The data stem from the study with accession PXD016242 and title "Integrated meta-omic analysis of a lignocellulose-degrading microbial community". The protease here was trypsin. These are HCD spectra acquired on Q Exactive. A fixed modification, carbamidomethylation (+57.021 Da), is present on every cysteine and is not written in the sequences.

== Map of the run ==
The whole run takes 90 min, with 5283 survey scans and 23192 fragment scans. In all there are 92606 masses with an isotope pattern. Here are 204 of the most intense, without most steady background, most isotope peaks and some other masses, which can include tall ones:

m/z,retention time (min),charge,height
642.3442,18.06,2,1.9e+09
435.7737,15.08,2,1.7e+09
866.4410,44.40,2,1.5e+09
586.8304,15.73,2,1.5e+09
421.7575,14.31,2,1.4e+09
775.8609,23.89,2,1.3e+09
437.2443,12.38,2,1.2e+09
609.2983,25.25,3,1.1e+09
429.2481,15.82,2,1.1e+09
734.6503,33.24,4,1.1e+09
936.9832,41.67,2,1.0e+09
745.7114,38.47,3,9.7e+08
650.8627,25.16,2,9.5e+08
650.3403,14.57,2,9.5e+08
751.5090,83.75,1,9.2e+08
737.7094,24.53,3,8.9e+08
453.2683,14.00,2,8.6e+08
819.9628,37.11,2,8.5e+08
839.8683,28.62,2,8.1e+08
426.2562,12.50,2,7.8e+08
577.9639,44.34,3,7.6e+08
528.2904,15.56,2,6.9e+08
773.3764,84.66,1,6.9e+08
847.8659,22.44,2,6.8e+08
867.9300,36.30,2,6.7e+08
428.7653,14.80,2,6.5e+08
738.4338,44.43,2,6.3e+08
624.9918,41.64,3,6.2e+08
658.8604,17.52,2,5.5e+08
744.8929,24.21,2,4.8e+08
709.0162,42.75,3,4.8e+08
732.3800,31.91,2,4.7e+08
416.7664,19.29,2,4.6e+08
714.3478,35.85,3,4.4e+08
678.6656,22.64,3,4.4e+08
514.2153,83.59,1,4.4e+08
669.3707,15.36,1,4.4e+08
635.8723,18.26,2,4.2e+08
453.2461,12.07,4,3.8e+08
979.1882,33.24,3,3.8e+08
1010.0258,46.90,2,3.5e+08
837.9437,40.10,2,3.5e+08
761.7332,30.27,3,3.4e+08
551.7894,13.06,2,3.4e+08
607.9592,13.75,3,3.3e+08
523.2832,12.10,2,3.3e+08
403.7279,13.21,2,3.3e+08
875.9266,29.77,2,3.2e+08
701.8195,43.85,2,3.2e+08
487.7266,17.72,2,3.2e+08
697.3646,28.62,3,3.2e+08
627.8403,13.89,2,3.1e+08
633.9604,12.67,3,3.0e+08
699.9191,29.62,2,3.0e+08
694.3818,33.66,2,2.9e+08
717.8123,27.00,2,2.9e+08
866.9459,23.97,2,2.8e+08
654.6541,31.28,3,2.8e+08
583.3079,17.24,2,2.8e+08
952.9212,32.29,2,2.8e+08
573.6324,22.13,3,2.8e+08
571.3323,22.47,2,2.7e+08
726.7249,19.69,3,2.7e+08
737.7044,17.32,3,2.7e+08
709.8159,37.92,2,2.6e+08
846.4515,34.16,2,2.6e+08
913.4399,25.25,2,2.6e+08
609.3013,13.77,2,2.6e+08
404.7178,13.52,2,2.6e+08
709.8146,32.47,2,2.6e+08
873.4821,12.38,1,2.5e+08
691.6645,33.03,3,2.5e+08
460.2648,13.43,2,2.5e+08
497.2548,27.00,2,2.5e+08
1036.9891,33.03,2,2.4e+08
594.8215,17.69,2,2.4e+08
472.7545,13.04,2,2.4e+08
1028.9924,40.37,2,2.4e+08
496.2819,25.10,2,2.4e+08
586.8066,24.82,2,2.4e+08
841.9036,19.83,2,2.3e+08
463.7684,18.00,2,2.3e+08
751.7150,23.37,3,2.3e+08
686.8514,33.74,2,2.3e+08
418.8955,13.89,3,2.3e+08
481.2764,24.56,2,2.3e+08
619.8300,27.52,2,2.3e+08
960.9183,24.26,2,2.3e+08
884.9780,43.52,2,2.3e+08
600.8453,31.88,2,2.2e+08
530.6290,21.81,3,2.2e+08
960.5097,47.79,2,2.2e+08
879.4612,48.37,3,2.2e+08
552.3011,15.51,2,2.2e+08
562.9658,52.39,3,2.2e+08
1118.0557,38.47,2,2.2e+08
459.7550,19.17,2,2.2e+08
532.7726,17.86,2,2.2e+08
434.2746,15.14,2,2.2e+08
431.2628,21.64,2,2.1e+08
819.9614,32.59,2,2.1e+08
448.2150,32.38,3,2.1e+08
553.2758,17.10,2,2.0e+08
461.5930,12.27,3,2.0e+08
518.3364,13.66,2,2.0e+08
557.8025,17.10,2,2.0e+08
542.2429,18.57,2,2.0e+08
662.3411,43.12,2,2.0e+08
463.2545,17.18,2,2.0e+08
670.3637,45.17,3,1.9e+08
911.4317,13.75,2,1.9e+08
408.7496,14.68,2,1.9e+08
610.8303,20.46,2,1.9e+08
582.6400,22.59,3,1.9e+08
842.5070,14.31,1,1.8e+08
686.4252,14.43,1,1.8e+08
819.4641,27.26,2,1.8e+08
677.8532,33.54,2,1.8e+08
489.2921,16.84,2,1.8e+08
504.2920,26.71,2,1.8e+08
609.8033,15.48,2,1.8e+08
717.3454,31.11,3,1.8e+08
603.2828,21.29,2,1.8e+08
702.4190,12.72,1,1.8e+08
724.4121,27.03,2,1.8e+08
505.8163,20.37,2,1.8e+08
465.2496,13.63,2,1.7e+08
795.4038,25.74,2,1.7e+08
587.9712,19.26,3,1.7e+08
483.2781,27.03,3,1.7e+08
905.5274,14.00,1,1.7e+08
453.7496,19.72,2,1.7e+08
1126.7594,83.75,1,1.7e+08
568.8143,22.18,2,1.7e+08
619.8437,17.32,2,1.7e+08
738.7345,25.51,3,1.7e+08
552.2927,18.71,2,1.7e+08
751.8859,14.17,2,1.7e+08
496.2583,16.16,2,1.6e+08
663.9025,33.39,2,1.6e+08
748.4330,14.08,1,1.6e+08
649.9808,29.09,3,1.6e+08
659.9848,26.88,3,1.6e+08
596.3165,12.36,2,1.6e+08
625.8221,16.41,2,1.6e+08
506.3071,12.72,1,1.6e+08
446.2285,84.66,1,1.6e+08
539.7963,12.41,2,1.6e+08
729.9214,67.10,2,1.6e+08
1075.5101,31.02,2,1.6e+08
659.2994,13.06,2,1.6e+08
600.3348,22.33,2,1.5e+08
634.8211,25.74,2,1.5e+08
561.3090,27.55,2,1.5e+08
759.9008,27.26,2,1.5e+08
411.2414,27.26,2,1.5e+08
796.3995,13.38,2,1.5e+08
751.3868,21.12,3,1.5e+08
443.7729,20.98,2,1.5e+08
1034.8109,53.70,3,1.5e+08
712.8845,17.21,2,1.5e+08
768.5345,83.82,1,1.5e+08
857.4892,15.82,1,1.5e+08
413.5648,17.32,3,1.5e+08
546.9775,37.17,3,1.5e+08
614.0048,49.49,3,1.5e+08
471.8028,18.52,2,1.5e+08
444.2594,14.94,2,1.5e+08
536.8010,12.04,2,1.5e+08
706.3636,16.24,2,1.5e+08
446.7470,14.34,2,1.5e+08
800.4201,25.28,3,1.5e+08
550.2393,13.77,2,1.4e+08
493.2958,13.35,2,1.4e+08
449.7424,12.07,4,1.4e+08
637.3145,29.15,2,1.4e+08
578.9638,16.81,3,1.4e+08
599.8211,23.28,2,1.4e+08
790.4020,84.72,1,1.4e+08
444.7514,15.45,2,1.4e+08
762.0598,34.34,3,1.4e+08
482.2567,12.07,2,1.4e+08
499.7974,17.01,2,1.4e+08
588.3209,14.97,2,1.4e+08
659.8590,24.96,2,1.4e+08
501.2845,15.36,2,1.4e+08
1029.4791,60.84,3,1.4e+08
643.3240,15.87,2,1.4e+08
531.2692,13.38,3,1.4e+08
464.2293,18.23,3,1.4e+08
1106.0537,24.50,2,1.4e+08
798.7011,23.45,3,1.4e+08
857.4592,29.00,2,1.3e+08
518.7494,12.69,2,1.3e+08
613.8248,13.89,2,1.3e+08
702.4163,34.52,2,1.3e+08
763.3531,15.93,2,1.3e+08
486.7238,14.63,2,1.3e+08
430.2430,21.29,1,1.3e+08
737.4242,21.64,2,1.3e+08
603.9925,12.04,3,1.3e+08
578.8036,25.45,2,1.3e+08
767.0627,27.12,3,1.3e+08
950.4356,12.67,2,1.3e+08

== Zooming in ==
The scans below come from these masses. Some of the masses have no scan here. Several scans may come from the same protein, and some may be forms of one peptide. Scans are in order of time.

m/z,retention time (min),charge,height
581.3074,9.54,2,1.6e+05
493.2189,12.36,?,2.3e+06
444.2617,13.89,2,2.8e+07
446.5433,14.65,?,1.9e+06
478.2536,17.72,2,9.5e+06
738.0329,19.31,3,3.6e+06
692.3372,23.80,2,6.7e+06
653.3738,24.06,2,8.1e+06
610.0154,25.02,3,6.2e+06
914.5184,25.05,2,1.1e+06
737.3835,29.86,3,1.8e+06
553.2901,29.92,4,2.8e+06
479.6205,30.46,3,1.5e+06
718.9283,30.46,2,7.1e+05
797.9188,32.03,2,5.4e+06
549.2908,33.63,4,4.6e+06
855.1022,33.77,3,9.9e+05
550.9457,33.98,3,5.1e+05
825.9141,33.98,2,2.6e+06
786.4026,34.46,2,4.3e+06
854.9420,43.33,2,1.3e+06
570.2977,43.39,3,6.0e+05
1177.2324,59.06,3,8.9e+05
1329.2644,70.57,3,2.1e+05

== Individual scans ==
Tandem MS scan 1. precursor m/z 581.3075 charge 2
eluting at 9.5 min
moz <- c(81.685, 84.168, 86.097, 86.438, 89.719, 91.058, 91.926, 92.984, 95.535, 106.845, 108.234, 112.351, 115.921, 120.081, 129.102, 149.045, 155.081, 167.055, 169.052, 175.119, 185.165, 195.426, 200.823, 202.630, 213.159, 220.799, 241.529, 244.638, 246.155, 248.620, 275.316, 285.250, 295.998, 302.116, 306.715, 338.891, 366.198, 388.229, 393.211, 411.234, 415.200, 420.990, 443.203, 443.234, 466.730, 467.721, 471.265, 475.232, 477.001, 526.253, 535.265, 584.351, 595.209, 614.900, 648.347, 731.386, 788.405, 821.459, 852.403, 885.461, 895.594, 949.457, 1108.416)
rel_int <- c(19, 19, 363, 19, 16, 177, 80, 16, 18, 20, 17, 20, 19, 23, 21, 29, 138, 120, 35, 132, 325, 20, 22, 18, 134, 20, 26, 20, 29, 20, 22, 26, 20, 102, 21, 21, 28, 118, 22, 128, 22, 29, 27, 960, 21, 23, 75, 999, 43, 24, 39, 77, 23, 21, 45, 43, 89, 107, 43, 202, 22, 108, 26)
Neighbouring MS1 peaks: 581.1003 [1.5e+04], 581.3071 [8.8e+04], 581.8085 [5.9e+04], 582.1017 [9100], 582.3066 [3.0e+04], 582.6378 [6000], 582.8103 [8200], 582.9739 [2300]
Putative IDs:
1) IVPGM[Oxidation]LM[Oxidation]AAAR - 99%
From: Dihydroxy-acid dehydratase (ilvD, A3DIY3, Acetivibrio thermocellus)
Marked peaks:
immonium L/I: 86.097
int(PG): 155.081
y1: 175.119
a2: 185.165
b2: 213.159
y2: 246.155
int(PGM[Oxidation]): 302.116
y4: 388.229
int(PGM[Oxidation]L): 415.200
y9-CH4SO++: 443.234
y5-CH4SO: 471.265
y9++: 475.232
y5: 535.265
y6-CH4SO: 584.351
y6: 648.347
y7-CH4SO: 731.386
y8-CH4SO: 788.405
y8: 852.403
y9-CH4SO: 885.461
y9: 949.457

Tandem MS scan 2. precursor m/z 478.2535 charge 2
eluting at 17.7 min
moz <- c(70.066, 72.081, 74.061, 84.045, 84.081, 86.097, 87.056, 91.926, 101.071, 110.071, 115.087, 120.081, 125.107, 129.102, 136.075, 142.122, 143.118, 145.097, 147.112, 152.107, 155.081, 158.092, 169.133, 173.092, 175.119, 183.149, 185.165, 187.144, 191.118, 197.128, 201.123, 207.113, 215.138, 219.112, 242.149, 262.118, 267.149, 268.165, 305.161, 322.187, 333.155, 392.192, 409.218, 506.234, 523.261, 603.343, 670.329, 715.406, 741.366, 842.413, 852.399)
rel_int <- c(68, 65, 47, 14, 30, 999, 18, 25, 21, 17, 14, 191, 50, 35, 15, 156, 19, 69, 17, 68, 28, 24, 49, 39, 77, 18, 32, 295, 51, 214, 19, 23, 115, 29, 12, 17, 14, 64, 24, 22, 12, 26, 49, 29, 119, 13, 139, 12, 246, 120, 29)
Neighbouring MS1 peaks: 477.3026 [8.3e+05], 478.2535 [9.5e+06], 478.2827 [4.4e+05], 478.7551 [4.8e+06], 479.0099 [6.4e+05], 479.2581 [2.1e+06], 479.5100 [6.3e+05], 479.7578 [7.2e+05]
Putative IDs:
1) LTAFNSFR - 99%
From: LL-diaminopimelate aminotransferase (dapL, O26158, Methanothermobacter thermautotrophicus)
Marked peaks:
immonium T: 74.061
immonium L/I: 86.097
immonium N: 87.056
immonium F: 120.081
int(TA-CO): 145.097
int(TA-H2O): 155.081
y1-NH3: 158.092
int(TA): 173.092
y1: 175.119
a2: 187.144
int(AF-CO): 191.118
b2-H2O: 197.128
b2: 215.138
int(AF): 219.112
int(FN): 262.118
b3-H2O: 268.165
y2-NH3: 305.161
y2: 322.187
int(AFN): 333.155
y3-NH3: 392.192
y3: 409.218
y4-NH3: 506.234
y4: 523.261
y5: 670.329
y6: 741.366
y7: 842.413

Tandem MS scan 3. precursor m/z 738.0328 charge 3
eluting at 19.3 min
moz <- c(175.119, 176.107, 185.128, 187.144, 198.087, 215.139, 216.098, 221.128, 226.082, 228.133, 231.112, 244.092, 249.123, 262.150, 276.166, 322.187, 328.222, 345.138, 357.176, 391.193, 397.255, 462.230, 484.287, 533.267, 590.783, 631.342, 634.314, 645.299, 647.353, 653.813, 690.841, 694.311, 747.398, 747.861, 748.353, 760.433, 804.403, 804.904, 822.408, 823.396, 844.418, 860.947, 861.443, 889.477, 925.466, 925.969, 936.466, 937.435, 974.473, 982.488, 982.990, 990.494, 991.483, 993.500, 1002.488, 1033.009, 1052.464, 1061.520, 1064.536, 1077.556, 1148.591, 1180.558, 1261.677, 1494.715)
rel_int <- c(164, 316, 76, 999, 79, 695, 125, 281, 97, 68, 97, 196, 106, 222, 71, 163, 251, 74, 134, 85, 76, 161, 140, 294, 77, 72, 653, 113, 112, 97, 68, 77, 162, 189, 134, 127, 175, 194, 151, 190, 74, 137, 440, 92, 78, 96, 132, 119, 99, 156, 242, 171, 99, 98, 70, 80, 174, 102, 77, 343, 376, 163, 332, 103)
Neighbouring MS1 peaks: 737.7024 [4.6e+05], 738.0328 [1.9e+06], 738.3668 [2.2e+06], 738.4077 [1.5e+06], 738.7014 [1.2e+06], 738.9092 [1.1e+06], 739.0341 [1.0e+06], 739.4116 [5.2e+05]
Putative IDs:
1) FTNELINSIKDDKNEEFR - 99%
From: Chromosomal replication initiator protein DnaA (dnaA, L7VKM0, Thermoclostridium stercorarium)
Marked peaks:
y1: 175.119
a2: 221.128
b2-H2O: 231.112
b2: 249.123
y2: 322.187
int(TNE): 345.138
int(NEL): 357.176
y9++: 590.783
y11++: 690.841
y5: 694.311
y12++: 747.861
y13++: 804.403
y13++ iso1: 804.904
y6: 822.408
y14++: 860.947
y15++: 925.466
y15++ iso1: 925.969
y7: 937.435
y16++: 982.488
y16++ iso1: 982.990
y17++: 1033.009
y8: 1052.464
y9: 1180.558
y12: 1494.715
Further peaks fit a co-eluting peptide: TILASTELYSHIK [z=2] - b2 215.139, b3 328.222, y3 397.255, y4 484.287, y5 647.353, y6 760.433, y7 889.477, y9 1077.556, y10 1148.591, y11 1261.677

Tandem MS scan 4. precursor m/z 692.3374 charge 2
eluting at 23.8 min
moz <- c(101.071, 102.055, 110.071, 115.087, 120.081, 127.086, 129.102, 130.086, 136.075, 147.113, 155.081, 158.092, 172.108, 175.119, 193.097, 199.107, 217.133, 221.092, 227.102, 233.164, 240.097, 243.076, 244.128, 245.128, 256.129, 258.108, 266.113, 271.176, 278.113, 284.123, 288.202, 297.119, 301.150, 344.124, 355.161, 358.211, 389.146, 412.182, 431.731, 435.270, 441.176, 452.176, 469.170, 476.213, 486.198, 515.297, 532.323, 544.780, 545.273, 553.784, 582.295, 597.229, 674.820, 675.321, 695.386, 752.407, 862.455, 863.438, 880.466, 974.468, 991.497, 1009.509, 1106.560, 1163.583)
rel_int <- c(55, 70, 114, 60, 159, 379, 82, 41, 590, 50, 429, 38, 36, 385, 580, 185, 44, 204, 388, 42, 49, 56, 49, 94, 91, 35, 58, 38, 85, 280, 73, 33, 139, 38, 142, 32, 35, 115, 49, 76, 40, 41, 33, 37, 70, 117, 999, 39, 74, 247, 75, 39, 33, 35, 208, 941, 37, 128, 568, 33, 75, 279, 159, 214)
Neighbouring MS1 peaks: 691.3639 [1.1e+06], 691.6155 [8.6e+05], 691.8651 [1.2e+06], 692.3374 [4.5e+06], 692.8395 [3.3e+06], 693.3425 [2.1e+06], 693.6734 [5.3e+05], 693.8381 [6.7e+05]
Putative IDs:
1) GYGPEQGYPFLR - 99%
From: LL-diaminopimelate aminotransferase (dapL, O26158, Methanothermobacter thermautotrophicus)
Marked peaks:
immonium Q: 101.071
immonium E: 102.055
immonium F: 120.081
int(GP-CO): 127.086
immonium Y: 136.075
int(GP): 155.081
y1-NH3: 158.092
y1: 175.119
a2: 193.097
int(PE-CO): 199.107
int(PF-CO): 217.133
b2: 221.092
int(PE): 227.102
int(EQ-H2O): 240.097
int(PF): 245.128
int(EQ): 258.108
int(GPE-H2O): 266.113
y2-NH3: 271.176
b3: 278.113
int(GPE): 284.123
y2: 288.202
int(PEQ): 355.161
int(PFL): 358.211
int(GPEQ): 412.182
y3: 435.270
b5-H2O: 486.198
y4-NH3: 515.297
y4: 532.323
y9-H2O++: 544.780
y9-NH3++: 545.273
y9++: 553.784
y10++: 582.295
y5: 695.386
y6: 752.407
y7-NH3: 863.438
y7: 880.466
y8-H2O: 991.497
y8: 1009.509
y9: 1106.560
y10: 1163.583

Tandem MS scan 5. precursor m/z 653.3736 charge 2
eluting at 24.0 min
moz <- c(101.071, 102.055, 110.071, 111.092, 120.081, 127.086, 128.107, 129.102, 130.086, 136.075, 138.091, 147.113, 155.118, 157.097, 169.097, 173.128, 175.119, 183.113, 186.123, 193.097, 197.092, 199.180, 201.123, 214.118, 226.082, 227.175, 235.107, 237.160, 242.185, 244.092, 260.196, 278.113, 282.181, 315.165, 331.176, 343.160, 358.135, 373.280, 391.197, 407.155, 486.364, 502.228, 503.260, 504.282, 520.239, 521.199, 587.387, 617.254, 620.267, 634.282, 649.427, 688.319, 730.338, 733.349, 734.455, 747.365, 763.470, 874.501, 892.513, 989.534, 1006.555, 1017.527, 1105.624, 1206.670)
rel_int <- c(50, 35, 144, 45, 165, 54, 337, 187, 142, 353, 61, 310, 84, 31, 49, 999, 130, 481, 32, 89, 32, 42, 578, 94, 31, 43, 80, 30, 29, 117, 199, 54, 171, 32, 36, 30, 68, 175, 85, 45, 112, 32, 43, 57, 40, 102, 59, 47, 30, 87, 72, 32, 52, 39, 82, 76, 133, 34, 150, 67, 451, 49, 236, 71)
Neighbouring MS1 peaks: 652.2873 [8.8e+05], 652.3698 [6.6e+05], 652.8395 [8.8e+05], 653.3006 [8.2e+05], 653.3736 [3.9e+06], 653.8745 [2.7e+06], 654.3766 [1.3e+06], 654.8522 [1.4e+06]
Putative IDs:
1) VTVNENYLLLK - 99%
From: LL-diaminopimelate aminotransferase (dapL, O26158, Methanothermobacter thermautotrophicus)
Marked peaks:
immonium E: 102.055
y1-H2O: 129.102
y1-NH3: 130.086
immonium Y: 136.075
y1: 147.113
a2: 173.128
b2-H2O: 183.113
int(VN-CO): 186.123
int(LL-CO): 199.180
b2: 201.123
int(VN): 214.118
int(NE-H2O): 226.082
int(LL): 227.175
y2-H2O: 242.185
int(NE): 244.092
y2: 260.196
int(NY): 278.113
b3-H2O: 282.181
int(TVN): 315.165
int(VNE): 343.160
int(NEN): 358.135
y3: 373.280
int(NYL): 391.197
int(ENY): 407.155
y4: 486.364
int(NYLL): 504.282
int(ENYL): 520.239
int(NENY): 521.199
y5: 649.427
y6: 763.470
y7-H2O: 874.501
y7: 892.513
y8-NH3: 989.534
y8: 1006.555
y9: 1105.624
y10: 1206.670

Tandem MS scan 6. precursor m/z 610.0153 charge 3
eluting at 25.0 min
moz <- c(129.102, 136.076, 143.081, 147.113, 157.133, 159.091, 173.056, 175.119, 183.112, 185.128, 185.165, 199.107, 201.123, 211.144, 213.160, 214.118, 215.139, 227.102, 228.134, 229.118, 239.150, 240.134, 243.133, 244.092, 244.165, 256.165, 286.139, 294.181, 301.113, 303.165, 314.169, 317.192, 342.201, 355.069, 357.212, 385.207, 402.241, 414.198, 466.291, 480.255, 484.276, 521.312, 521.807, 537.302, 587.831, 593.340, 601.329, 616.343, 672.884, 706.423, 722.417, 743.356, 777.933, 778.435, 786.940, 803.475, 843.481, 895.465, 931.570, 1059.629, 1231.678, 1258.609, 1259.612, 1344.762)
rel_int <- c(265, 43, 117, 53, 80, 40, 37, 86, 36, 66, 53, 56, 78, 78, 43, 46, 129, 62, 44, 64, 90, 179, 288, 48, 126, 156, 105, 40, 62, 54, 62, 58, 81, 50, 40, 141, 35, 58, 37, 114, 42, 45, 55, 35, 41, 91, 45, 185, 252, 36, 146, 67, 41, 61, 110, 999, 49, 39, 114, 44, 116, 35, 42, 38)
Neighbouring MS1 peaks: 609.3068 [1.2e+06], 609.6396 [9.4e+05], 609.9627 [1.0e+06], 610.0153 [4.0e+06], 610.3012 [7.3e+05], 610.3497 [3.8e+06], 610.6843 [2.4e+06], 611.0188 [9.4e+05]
Putative IDs:
1) AALEVLGDQKPLLYAAR - 99%
From: Acetyl-CoA decarbonylase/synthase complex subunit gamma (cdhE, O27748, Methanothermobacter thermautotrophicus)
Marked peaks:
immonium Y: 136.076
b2: 143.081
int(AL-CO): 157.133
int(GD): 173.056
y1: 175.119
int(AL): 185.128
int(VL-CO): 185.165
int(EV-CO): 201.123
int(PL): 211.144
int(VL): 213.160
int(LE-CO): 215.139
int(EV): 229.118
int(LE): 243.133
int(DQ): 244.092
b3: 256.165
int(LGD): 286.139
int(GDQ): 301.113
int(ALE): 314.169
y3: 317.192
int(LEV): 342.201
a4: 357.212
b4: 385.207
y7++: 402.241
int(LGDQ): 414.198
y8++: 466.291
y4: 480.255
b5: 484.276
y9-NH3++: 521.807
y10++: 587.831
y5: 593.340
y11++: 616.343
y12++: 672.884
y6: 706.423
y13++: 722.417
y14-H2O++: 777.933
y14-H2O++ iso1: 778.435
y14++: 786.940
y7: 803.475
y15++: 843.481
y8: 931.570
y9: 1059.629
y11: 1231.678
y12: 1344.762
Further peaks fit a co-eluting peptide: AGVNPETDFATWDKFK [z=3] - y1 147.113, b3 228.134, y2 294.181, y4 537.302, y7 895.465, y10 1258.609

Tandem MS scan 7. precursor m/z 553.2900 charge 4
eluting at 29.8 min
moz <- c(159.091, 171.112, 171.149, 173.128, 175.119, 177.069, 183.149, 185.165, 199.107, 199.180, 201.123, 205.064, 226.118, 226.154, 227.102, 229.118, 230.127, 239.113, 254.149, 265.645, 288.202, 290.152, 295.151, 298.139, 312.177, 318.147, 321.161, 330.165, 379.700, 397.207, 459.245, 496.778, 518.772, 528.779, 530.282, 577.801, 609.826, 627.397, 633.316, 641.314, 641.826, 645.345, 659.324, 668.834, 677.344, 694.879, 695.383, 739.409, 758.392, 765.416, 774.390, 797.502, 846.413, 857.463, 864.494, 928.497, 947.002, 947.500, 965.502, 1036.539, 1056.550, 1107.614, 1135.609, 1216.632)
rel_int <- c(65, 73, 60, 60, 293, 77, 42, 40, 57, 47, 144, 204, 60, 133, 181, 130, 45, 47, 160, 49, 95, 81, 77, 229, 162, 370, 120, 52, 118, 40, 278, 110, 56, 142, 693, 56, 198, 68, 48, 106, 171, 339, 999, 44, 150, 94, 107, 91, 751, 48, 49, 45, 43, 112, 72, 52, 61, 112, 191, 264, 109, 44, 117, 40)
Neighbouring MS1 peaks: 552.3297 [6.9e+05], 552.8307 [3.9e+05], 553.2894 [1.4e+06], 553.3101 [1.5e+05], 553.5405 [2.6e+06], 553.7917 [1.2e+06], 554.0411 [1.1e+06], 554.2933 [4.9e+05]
Putative IDs:
1) M[Oxidation]GIGDVTRPLPEAVVEAFHR - 99%
From: LL-diaminopimelate aminotransferase (dapL, O26158, Methanothermobacter thermautotrophicus)
Marked peaks:
int(GI): 171.112
int(VT-CO): 173.128
y1: 175.119
a2: 177.069
int(PE-CO): 199.107
int(VT): 201.123
b2: 205.064
int(PE): 227.102
int(VE): 229.118
y3++: 230.127
b3-CH4SO: 254.149
y4++: 265.645
a3: 290.152
y2-NH3: 295.151
int(PEA): 298.139
y2: 312.177
b3: 318.147
y5-H2O++: 321.161
y5++: 330.165
y6++: 379.700
int(PEAV): 397.207
y3: 459.245
b10++: 528.779
y4: 530.282
y10++: 577.801
b12-NH3++: 633.316
y5-H2O: 641.314
b12++: 641.826
y5: 659.324
b13-NH3++: 668.834
b13++: 677.344
y6: 758.392
b8: 846.413
y7: 857.463
y8: 928.497
y17++: 947.002
y17++ iso1: 947.500
b10: 1056.550

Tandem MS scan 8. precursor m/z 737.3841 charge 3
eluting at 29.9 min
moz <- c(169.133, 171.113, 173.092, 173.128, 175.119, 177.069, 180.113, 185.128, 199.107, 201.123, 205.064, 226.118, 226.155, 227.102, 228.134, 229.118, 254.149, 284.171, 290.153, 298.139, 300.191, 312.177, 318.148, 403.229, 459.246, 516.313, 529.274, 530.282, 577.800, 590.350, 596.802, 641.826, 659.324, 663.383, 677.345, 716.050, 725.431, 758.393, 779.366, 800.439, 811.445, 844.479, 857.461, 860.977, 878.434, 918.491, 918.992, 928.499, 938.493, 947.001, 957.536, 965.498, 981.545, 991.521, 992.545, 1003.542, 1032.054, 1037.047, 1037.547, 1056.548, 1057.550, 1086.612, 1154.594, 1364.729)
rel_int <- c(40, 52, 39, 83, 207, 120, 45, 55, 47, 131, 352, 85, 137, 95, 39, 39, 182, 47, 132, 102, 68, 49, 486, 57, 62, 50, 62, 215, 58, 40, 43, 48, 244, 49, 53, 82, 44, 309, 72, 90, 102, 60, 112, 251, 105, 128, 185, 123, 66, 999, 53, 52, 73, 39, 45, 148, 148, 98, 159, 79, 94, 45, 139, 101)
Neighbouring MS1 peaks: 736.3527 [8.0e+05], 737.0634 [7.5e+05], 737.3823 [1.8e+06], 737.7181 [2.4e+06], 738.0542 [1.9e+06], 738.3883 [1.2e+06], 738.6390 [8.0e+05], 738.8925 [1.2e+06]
Same neutral mass as scan 7, in a different charge state and at about the same time. Recurring here: that scan's y3, y4, y5, y6, y7, y8, y10++ and y17++.
Putative IDs:
1) M[Oxidation]GIGDVTRPLPEAVVEAFHR - 99%
From: LL-diaminopimelate aminotransferase (dapL, O26158, Methanothermobacter thermautotrophicus)
Marked peaks:
int(GI): 171.113
int(VT-CO): 173.128
y1: 175.119
a2: 177.069
int(PE-CO): 199.107
int(VT): 201.123
b2: 205.064
int(PE): 227.102
int(GIG): 228.134
int(VE): 229.118
b3-CH4SO: 254.149
a3: 290.153
int(PEA): 298.139
y2: 312.177
b3: 318.148
y3: 459.246
y9++: 529.274
y4: 530.282
y10++: 577.800
b12++: 641.826
y5: 659.324
b13++: 677.345
parent-CH4SO+++: 716.050
y6: 758.393
y14++: 811.445
y7: 857.461
y15++: 860.977
y16++: 918.491
y16++ iso1: 918.992
y8: 928.499
y17-NH3++: 938.493
y17++: 947.001
b10-CH4SO: 992.545
y18++: 1003.542
y19++: 1032.054
b10: 1056.548
y9: 1057.550
y10: 1154.594
y12: 1364.729

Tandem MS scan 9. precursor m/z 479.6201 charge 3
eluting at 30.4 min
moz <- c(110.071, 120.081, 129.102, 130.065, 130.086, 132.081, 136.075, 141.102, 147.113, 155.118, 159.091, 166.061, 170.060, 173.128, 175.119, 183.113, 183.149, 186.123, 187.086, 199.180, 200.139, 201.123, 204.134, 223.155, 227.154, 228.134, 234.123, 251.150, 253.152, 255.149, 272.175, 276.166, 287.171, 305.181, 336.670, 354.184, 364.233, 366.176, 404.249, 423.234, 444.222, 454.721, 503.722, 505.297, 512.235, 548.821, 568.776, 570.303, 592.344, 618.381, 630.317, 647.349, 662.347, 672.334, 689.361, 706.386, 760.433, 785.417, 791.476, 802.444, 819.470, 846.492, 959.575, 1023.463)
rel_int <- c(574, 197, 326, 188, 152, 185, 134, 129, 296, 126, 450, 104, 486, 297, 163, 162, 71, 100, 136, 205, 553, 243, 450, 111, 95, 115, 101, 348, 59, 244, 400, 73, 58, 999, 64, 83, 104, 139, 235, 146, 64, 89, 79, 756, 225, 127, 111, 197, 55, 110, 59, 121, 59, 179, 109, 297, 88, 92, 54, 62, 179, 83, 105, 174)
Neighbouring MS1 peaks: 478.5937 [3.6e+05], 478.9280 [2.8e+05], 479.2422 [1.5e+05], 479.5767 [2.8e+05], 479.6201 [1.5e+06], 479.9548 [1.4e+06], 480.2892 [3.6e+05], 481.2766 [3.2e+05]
Putative IDs:
1) NLLHLDLITVTGK - 99%
From: Dihydroxy-acid dehydratase (ilvD, A3DIY3, Acetivibrio thermocellus)
Marked peaks:
immonium H: 110.071
y1-H2O: 129.102
y1-NH3: 130.086
y1: 147.113
int(TV-CO): 173.128
int(TV-H2O): 183.113
y2-H2O: 186.123
a2: 200.139
int(TV): 201.123
y2: 204.134
int(LH-CO): 223.155
b2: 228.134
int(LH): 251.150
y5++: 253.152
y3-H2O: 287.171
y3: 305.181
int(LLH): 364.233
int(HLD): 366.176
y4: 404.249
y5: 505.297
y10++: 548.821
y6: 618.381
b6-NH3: 689.361
b6: 706.386
a7: 791.476
b7-NH3: 802.444
b7: 819.470
y8: 846.492
y9: 959.575

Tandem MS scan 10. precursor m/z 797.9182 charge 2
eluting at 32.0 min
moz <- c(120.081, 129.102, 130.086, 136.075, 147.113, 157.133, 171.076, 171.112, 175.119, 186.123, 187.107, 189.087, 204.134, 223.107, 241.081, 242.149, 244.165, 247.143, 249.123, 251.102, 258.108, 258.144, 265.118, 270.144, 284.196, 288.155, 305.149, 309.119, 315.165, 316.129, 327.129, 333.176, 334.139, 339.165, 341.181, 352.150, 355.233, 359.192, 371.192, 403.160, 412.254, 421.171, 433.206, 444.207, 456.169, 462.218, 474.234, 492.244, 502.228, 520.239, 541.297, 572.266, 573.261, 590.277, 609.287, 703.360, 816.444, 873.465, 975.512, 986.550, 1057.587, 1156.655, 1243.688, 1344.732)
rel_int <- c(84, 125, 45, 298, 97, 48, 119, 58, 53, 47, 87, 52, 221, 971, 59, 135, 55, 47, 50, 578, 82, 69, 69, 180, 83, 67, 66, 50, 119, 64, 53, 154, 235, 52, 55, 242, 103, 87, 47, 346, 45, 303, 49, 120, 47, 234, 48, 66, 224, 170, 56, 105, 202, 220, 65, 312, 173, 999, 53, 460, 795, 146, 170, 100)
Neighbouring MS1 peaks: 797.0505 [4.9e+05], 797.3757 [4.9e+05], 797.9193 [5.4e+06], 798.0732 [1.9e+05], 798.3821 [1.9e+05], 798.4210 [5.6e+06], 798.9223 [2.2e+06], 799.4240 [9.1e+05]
Putative IDs: not identified

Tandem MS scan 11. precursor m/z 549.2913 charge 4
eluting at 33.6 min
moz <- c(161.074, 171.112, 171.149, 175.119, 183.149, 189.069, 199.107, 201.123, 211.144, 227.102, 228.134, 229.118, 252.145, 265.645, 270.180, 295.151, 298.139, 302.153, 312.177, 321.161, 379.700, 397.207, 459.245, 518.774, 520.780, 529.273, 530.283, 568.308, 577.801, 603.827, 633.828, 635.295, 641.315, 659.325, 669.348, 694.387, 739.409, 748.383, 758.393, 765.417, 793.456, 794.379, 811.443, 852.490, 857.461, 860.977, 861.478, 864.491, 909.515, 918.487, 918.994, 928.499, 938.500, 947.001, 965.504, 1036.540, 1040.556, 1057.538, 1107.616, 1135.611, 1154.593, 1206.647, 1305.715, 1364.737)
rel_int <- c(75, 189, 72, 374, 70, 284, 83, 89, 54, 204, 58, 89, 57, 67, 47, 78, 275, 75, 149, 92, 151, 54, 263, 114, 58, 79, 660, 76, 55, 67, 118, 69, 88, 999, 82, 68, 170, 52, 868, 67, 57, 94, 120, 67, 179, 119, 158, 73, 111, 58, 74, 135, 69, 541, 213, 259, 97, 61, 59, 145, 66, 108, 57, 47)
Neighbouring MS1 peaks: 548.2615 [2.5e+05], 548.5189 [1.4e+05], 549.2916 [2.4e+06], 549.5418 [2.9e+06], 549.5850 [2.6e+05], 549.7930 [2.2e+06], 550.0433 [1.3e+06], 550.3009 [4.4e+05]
Against scan 8, this peptide measures about 15.99 Da lighter. Recurring here: scan 8's y9++, y10, y10++, y12, y14++, y15++, y16++ and y17++. Shifted by that mass, divided by the ion's charge: that scan's b2 to 189.069, b3 to 302.153, b10 to 1040.556, b12++ to 633.828, b13++ to 669.348.
Putative IDs:
1) MGIGDVTRPLPEAVVEAFHR - 99%
From: LL-diaminopimelate aminotransferase (dapL, O26158, Methanothermobacter thermautotrophicus)
Marked peaks:
a2: 161.074
int(GI): 171.112
y1: 175.119
int(PL-CO): 183.149
b2: 189.069
int(PE-CO): 199.107
int(VT): 201.123
int(PL): 211.144
int(PE): 227.102
int(GIG): 228.134
int(VE): 229.118
y4++: 265.645
int(AVV): 270.180
y2-NH3: 295.151
int(PEA): 298.139
b3: 302.153
y2: 312.177
y5-H2O++: 321.161
y6++: 379.700
int(PEAV): 397.207
y3: 459.245
b10++: 520.780
y9++: 529.273
y4: 530.283
y10++: 577.801
b12++: 633.828
y5-H2O: 641.315
y5: 659.325
b13++: 669.348
y6: 758.393
y14++: 811.443
y7: 857.461
y15++: 860.977
y15++ iso1: 861.478
y16++: 918.487
y16++ iso1: 918.994
y8: 928.499
y17++: 947.001
b10: 1040.556
y9: 1057.538
y10: 1154.593
y12: 1364.737

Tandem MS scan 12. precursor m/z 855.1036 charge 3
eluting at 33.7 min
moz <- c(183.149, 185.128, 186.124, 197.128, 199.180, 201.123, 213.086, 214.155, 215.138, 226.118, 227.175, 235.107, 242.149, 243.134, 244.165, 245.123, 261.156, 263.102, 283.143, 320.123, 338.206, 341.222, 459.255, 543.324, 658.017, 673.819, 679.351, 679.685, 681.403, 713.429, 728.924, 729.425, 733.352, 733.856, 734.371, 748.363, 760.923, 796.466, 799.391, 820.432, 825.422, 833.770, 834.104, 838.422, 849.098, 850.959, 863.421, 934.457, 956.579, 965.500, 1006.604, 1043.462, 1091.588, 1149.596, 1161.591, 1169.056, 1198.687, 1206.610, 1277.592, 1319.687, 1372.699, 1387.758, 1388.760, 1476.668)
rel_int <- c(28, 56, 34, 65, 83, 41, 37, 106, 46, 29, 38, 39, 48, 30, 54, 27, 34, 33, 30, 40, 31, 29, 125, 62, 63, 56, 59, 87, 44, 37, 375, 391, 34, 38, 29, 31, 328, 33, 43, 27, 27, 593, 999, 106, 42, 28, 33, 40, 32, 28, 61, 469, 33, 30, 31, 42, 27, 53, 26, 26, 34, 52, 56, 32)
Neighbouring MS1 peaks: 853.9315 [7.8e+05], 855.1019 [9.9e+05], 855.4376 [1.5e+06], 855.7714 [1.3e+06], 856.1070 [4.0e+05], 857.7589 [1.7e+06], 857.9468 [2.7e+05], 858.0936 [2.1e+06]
Putative IDs:
1) LAVEDRDEDFRFPIM[Oxidation]GIPALSR - 90%
From: a variant or close relative of Acetyl-CoA decarbonylase/synthase complex subunit gamma (cdhE, O27748, Methanothermobacter thermautotrophicus)
Marked peaks:
b2: 185.128
y2-NH3: 245.123
y5: 543.324
b11++: 673.819
y7: 713.429
y13-CH4SO++: 728.924
y13-CH4SO++ iso1: 729.425
y13++: 760.923
y8-CH4SO: 796.466
b7: 799.391
parent-CH4SO+++: 833.770
parent-CH4SO+++ iso1: 834.104
parent-H2O+++: 849.098
y10-CH4SO: 1006.604
b9: 1043.462
b12-NH3: 1476.668

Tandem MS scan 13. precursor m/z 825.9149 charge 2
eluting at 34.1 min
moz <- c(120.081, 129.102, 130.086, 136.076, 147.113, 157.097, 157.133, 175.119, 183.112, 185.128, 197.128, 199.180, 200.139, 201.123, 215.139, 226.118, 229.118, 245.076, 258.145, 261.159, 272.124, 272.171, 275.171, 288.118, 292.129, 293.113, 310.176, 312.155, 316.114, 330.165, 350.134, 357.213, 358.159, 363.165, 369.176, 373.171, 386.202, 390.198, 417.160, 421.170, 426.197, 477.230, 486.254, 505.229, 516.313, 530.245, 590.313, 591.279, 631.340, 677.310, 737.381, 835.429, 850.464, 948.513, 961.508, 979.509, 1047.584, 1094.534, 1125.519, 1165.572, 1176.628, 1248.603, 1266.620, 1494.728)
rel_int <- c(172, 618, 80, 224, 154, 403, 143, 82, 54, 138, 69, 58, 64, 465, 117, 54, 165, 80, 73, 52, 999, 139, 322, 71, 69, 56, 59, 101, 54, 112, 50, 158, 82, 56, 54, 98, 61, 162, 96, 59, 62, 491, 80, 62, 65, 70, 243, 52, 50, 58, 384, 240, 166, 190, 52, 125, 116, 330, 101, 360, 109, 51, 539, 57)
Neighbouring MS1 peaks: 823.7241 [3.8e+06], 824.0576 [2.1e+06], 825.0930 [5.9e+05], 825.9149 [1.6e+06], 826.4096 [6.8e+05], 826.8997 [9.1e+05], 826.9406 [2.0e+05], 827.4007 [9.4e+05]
Putative IDs:
1) GVDITADEIFISDGAK - 99%
From: LL-diaminopimelate aminotransferase (dapL, O26158, Methanothermobacter thermautotrophicus)
Marked peaks:
immonium F: 120.081
a2: 129.102
y1-NH3: 130.086
y1: 147.113
b2: 157.097
int(IT-H2O): 197.128
y2-H2O: 200.139
y2-NH3: 201.123
int(IT): 215.139
int(DI): 229.118
int(DE): 245.076
y3-NH3: 258.145
int(IF): 261.159
b3: 272.124
y3: 275.171
int(TAD): 288.118
int(DIT-H2O): 312.155
int(ADE): 316.114
int(DIT): 330.165
int(DEI): 358.159
y4-NH3: 373.171
y4: 390.198
int(TADE): 417.160
y5: 477.230
b5: 486.254
int(DEIF): 505.229
y6: 590.313
y7: 737.381
y8: 850.464
y9: 979.509
y10: 1094.534
y11: 1165.572
y12-H2O: 1248.603
y12: 1266.620
y14: 1494.728

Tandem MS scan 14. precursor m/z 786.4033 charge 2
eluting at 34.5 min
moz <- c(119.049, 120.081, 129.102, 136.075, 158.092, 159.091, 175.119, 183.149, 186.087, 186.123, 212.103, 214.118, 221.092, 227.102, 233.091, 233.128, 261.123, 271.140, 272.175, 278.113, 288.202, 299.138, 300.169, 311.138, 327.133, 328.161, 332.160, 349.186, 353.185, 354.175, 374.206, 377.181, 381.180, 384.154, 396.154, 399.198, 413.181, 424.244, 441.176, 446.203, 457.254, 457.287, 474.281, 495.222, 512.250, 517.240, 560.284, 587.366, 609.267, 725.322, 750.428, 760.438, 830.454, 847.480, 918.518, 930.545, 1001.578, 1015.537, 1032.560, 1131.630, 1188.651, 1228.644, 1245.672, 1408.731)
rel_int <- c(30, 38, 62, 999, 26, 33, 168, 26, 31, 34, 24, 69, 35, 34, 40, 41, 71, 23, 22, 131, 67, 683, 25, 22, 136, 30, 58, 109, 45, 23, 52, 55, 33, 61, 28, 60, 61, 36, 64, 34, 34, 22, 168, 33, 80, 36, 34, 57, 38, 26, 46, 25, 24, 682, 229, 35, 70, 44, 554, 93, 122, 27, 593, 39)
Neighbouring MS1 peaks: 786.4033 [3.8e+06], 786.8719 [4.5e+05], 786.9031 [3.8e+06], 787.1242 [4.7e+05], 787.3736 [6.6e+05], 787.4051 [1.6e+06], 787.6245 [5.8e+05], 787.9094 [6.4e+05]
Putative IDs:
1) YYGGVNAPYIWIR - 99%
From: LL-diaminopimelate aminotransferase (dapL, O26158, Methanothermobacter thermautotrophicus)
Marked peaks:
immonium Y: 136.075
y1-NH3: 158.092
immonium W: 159.091
y1: 175.119
int(NA): 186.087
int(VN-CO): 186.123
int(VN): 214.118
int(YG): 221.092
int(PY-CO): 233.128
int(PY): 261.123
int(GVN): 271.140
int(IW-CO): 272.175
int(YGG): 278.113
y2: 288.202
a2: 299.138
int(IW): 300.169
b2: 327.133
int(GGVN): 328.161
int(APY): 332.160
int(PYI): 374.206
int(YGGV): 377.181
b3: 384.154
a4: 413.181
y6++: 424.244
b4: 441.176
int(NAPY): 446.203
y3-NH3: 457.254
y3: 474.281
int(PYIW): 560.284
y4: 587.366
b7: 725.322
y5: 750.428
y6-NH3: 830.454
y6: 847.480
y7: 918.518
y8-NH3: 1015.537
y8: 1032.560
y9: 1131.630
y10: 1188.651
y11-NH3: 1228.644
y11: 1245.672
y12: 1408.731

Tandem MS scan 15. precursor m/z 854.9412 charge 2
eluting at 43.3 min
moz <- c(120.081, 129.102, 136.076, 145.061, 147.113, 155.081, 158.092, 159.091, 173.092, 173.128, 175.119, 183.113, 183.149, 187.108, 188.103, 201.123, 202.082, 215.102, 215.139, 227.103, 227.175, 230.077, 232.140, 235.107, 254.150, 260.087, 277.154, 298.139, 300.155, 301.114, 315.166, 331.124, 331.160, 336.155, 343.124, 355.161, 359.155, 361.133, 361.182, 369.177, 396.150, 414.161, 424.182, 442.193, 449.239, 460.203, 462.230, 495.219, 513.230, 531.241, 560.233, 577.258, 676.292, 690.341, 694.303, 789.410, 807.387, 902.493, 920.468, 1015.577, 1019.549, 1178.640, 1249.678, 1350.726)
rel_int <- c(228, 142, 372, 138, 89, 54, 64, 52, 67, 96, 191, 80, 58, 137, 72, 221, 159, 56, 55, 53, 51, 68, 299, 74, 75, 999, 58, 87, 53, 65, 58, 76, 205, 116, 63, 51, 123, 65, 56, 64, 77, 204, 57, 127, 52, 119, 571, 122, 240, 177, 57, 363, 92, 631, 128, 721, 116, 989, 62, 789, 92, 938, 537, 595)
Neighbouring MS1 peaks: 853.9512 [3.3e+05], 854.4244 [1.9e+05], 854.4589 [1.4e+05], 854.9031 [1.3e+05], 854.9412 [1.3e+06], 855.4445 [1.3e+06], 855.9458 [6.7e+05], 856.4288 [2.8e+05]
Putative IDs:
1) SGDVTAYLLVLDTEGR - 99%
From: Acetyl-CoA decarbonylase/synthase complex subunit gamma (cdhE, O27748, Methanothermobacter thermautotrophicus)
Marked peaks:
immonium Y: 136.076
b2: 145.061
int(TA-H2O): 155.081
y1-NH3: 158.092
int(TA): 173.092
int(VT-CO): 173.128
y1: 175.119
int(VT-H2O): 183.113
int(DV-CO): 187.108
int(VT): 201.123
int(DV): 215.102
int(LL): 227.175
y2: 232.140
int(AY): 235.107
b3: 260.087
int(YL): 277.154
a4: 331.160
int(TAY): 336.155
b4: 359.155
y3: 361.182
b5-H2O: 442.193
int(TAYL): 449.239
b5: 460.203
y4: 462.230
b6-H2O: 513.230
b6: 531.241
y5-NH3: 560.233
y5: 577.258
b7-H2O: 676.292
y6: 690.341
b7: 694.303
y7: 789.410
b8: 807.387
y8: 902.493
b9: 920.468
y9: 1015.577
y10: 1178.640
y11: 1249.678
y12: 1350.726

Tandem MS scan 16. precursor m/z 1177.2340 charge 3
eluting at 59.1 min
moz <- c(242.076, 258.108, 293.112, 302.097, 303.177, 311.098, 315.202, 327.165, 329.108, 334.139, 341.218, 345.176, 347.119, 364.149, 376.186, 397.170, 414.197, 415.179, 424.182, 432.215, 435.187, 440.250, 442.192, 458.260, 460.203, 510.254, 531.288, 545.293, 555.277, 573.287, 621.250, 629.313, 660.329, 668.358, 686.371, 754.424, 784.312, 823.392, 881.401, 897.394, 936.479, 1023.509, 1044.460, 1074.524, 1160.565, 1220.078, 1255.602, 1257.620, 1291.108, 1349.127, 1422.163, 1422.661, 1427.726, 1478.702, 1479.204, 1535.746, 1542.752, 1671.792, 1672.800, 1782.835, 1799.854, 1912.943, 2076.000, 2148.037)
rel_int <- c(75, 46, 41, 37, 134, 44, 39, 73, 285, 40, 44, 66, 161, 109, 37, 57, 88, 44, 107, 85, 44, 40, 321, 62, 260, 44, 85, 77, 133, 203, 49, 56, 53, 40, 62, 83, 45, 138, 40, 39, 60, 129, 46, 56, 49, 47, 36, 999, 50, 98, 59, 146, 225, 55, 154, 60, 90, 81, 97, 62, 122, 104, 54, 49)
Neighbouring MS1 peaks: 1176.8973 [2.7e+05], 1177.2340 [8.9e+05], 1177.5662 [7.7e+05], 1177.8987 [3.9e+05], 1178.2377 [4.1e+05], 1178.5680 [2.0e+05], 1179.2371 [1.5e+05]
Putative IDs:
1) DSGSLILFDAAYEAYIQEDGIPHSIYEVEGAR as its M+1 isotope - 99%
From: LL-diaminopimelate aminotransferase (dapL, O26158, Methanothermobacter thermautotrophicus)
Marked peaks:
b3-H2O: 242.076
int(QE): 258.108
int(YE): 293.112
int(EDG): 302.097
y3: 303.177
b4-H2O: 329.108
int(FDA): 334.139
int(SGSL): 345.176
b4: 347.119
int(AYE): 364.149
int(LFD): 376.186
int(EDGI): 415.179
y4: 432.215
int(AAYE): 435.187
b5-H2O: 442.192
b5: 460.203
y5: 531.288
a6: 545.293
b6-H2O: 555.277
b6: 573.287
y11++: 629.313
y6: 660.329
b7-H2O: 668.358
b7: 686.371
y7: 823.392
y8: 936.479
y9: 1023.509
y10: 1160.565
y21++: 1220.078
y22++: 1255.602
y11: 1257.620
y23++: 1291.108
y25++: 1422.163
y25++ iso1: 1422.661
y13: 1427.726
y26++: 1478.702
y26++ iso1: 1479.204
y14: 1542.752
y15: 1671.792
y15 iso1: 1672.800
y16-NH3: 1782.835
y16: 1799.854
y17: 1912.943
y18: 2076.000

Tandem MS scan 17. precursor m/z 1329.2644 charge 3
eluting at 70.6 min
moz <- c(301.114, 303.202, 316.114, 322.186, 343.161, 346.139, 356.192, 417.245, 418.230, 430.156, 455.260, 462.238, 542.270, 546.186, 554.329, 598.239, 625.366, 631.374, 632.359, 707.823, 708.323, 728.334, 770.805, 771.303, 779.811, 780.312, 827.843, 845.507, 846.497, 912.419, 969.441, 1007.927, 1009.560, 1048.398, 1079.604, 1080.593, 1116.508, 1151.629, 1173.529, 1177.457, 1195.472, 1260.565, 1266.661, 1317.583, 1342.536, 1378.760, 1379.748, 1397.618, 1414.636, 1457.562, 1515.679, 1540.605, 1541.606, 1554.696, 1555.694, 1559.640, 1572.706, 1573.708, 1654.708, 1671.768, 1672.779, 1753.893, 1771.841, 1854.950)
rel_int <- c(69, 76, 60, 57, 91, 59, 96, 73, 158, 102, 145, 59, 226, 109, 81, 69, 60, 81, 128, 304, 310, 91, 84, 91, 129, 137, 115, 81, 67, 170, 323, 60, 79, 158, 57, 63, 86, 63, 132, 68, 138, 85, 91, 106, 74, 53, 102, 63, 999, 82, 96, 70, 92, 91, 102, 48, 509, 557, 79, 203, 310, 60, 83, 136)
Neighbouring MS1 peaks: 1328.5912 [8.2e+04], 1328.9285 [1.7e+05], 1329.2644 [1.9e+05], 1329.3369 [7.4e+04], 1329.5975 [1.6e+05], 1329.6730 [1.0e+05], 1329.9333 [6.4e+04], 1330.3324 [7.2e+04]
Putative IDs:
1) TPEGM[Oxidation]DSWQFFDTLLNDAEVVGTPGSGFGPSGEGYFR as its M+2 isotope - 70%
2) TPEGMDSW[Oxidation]QFFDTLLNDAEVVGTPGSGFGPSGEGYFR as its M+2 isotope - 10%
3) TPEGM[Oxidation]DSWQFFDTLLN[Deamidated]DAEVVGTPGSGFGPSGEGYFR as its M+1 isotope - 5%
From: LL-diaminopimelate aminotransferase (dapL, O26158, Methanothermobacter thermautotrophicus)
Marked peaks (best match):
int(NDA): 301.114
int(DAE): 316.114
y2: 322.186
int(LND): 343.161
int(NDAE): 430.156
y4: 542.270
int(PEGM[Oxidation]D): 546.186
y14++: 707.823
y14++ iso1: 708.323
y6: 728.334
y8: 912.419
y9: 969.441
b9: 1048.398
y10: 1116.508
y11: 1173.529
b10-H2O: 1177.457
b10: 1195.472
y12: 1260.565
y13: 1317.583
b11: 1342.536
y14-NH3: 1397.618
y14: 1414.636
b12: 1457.562
y15: 1515.679
b13-H2O: 1540.605
b13-H2O iso1: 1541.606
y16-H2O: 1554.696
y16-H2O iso1: 1555.694
y16: 1572.706
y16 iso1: 1573.708
y17: 1671.768
y17 iso1: 1672.779

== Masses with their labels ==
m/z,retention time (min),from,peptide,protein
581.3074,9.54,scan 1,IVPGM[Oxidation]LM[Oxidation]AAAR,ilvD
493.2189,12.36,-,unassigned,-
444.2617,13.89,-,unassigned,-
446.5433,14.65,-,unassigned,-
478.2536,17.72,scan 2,LTAFNSFR,dapL
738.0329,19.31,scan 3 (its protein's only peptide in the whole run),FTNELINSIKDDKNEEFR,dnaA (rests on one peptide)
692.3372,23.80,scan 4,GYGPEQGYPFLR,dapL
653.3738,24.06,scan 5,VTVNENYLLLK,dapL
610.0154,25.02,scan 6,AALEVLGDQKPLLYAAR,cdhE
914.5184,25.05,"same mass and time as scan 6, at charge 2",AALEVLGDQKPLLYAAR,cdhE
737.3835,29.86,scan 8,M[Oxidation]GIGDVTRPLPEAVVEAFHR,dapL
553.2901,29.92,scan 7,M[Oxidation]GIGDVTRPLPEAVVEAFHR,dapL
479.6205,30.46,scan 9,NLLHLDLITVTGK,ilvD
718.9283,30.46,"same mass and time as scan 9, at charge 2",NLLHLDLITVTGK,ilvD
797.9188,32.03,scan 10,unassigned,-
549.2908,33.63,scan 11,MGIGDVTRPLPEAVVEAFHR,dapL
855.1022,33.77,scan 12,LAVEDRDEDFRFPIM[Oxidation]GIPALSR,a variant or close relative of cdhE
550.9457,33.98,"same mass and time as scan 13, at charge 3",GVDITADEIFISDGAK,dapL
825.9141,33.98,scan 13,GVDITADEIFISDGAK,dapL
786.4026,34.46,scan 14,YYGGVNAPYIWIR,dapL
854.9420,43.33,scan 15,SGDVTAYLLVLDTEGR,cdhE
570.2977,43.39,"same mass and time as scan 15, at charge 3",SGDVTAYLLVLDTEGR,cdhE
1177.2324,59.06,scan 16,DSGSLILFDAAYEAYIQEDGIPHSIYEVEGAR as its M+1 isotope,dapL
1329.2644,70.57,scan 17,TPEGM[Oxidation]DSWQFFDTLLNDAEVVGTPGSGFGPSGEGYFR as its M+2 isotope (modification uncertain),dapL

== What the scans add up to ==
- Scans 1 and 9: 2 peptides of Dihydroxy-acid dehydratase (ilvD, A3DIY3, Acetivibrio thermocellus). These scans cover residues 122-132 and 331-343 of its 554 residues.
- Scans 2, 4, 5, 7, 8, 11, 13, 14, 16 and 17: 8 peptides of LL-diaminopimelate aminotransferase (dapL, O26158, Methanothermobacter thermautotrophicus). These scans cover residues 2-12, 39-58, 71-82, 94-109, 207-238 and 339-396 of its 410 residues.
- Scans 6, 12 and 15: 3 peptides of Acetyl-CoA decarbonylase/synthase complex subunit gamma (cdhE, O27748, Methanothermobacter thermautotrophicus) or of its close relatives.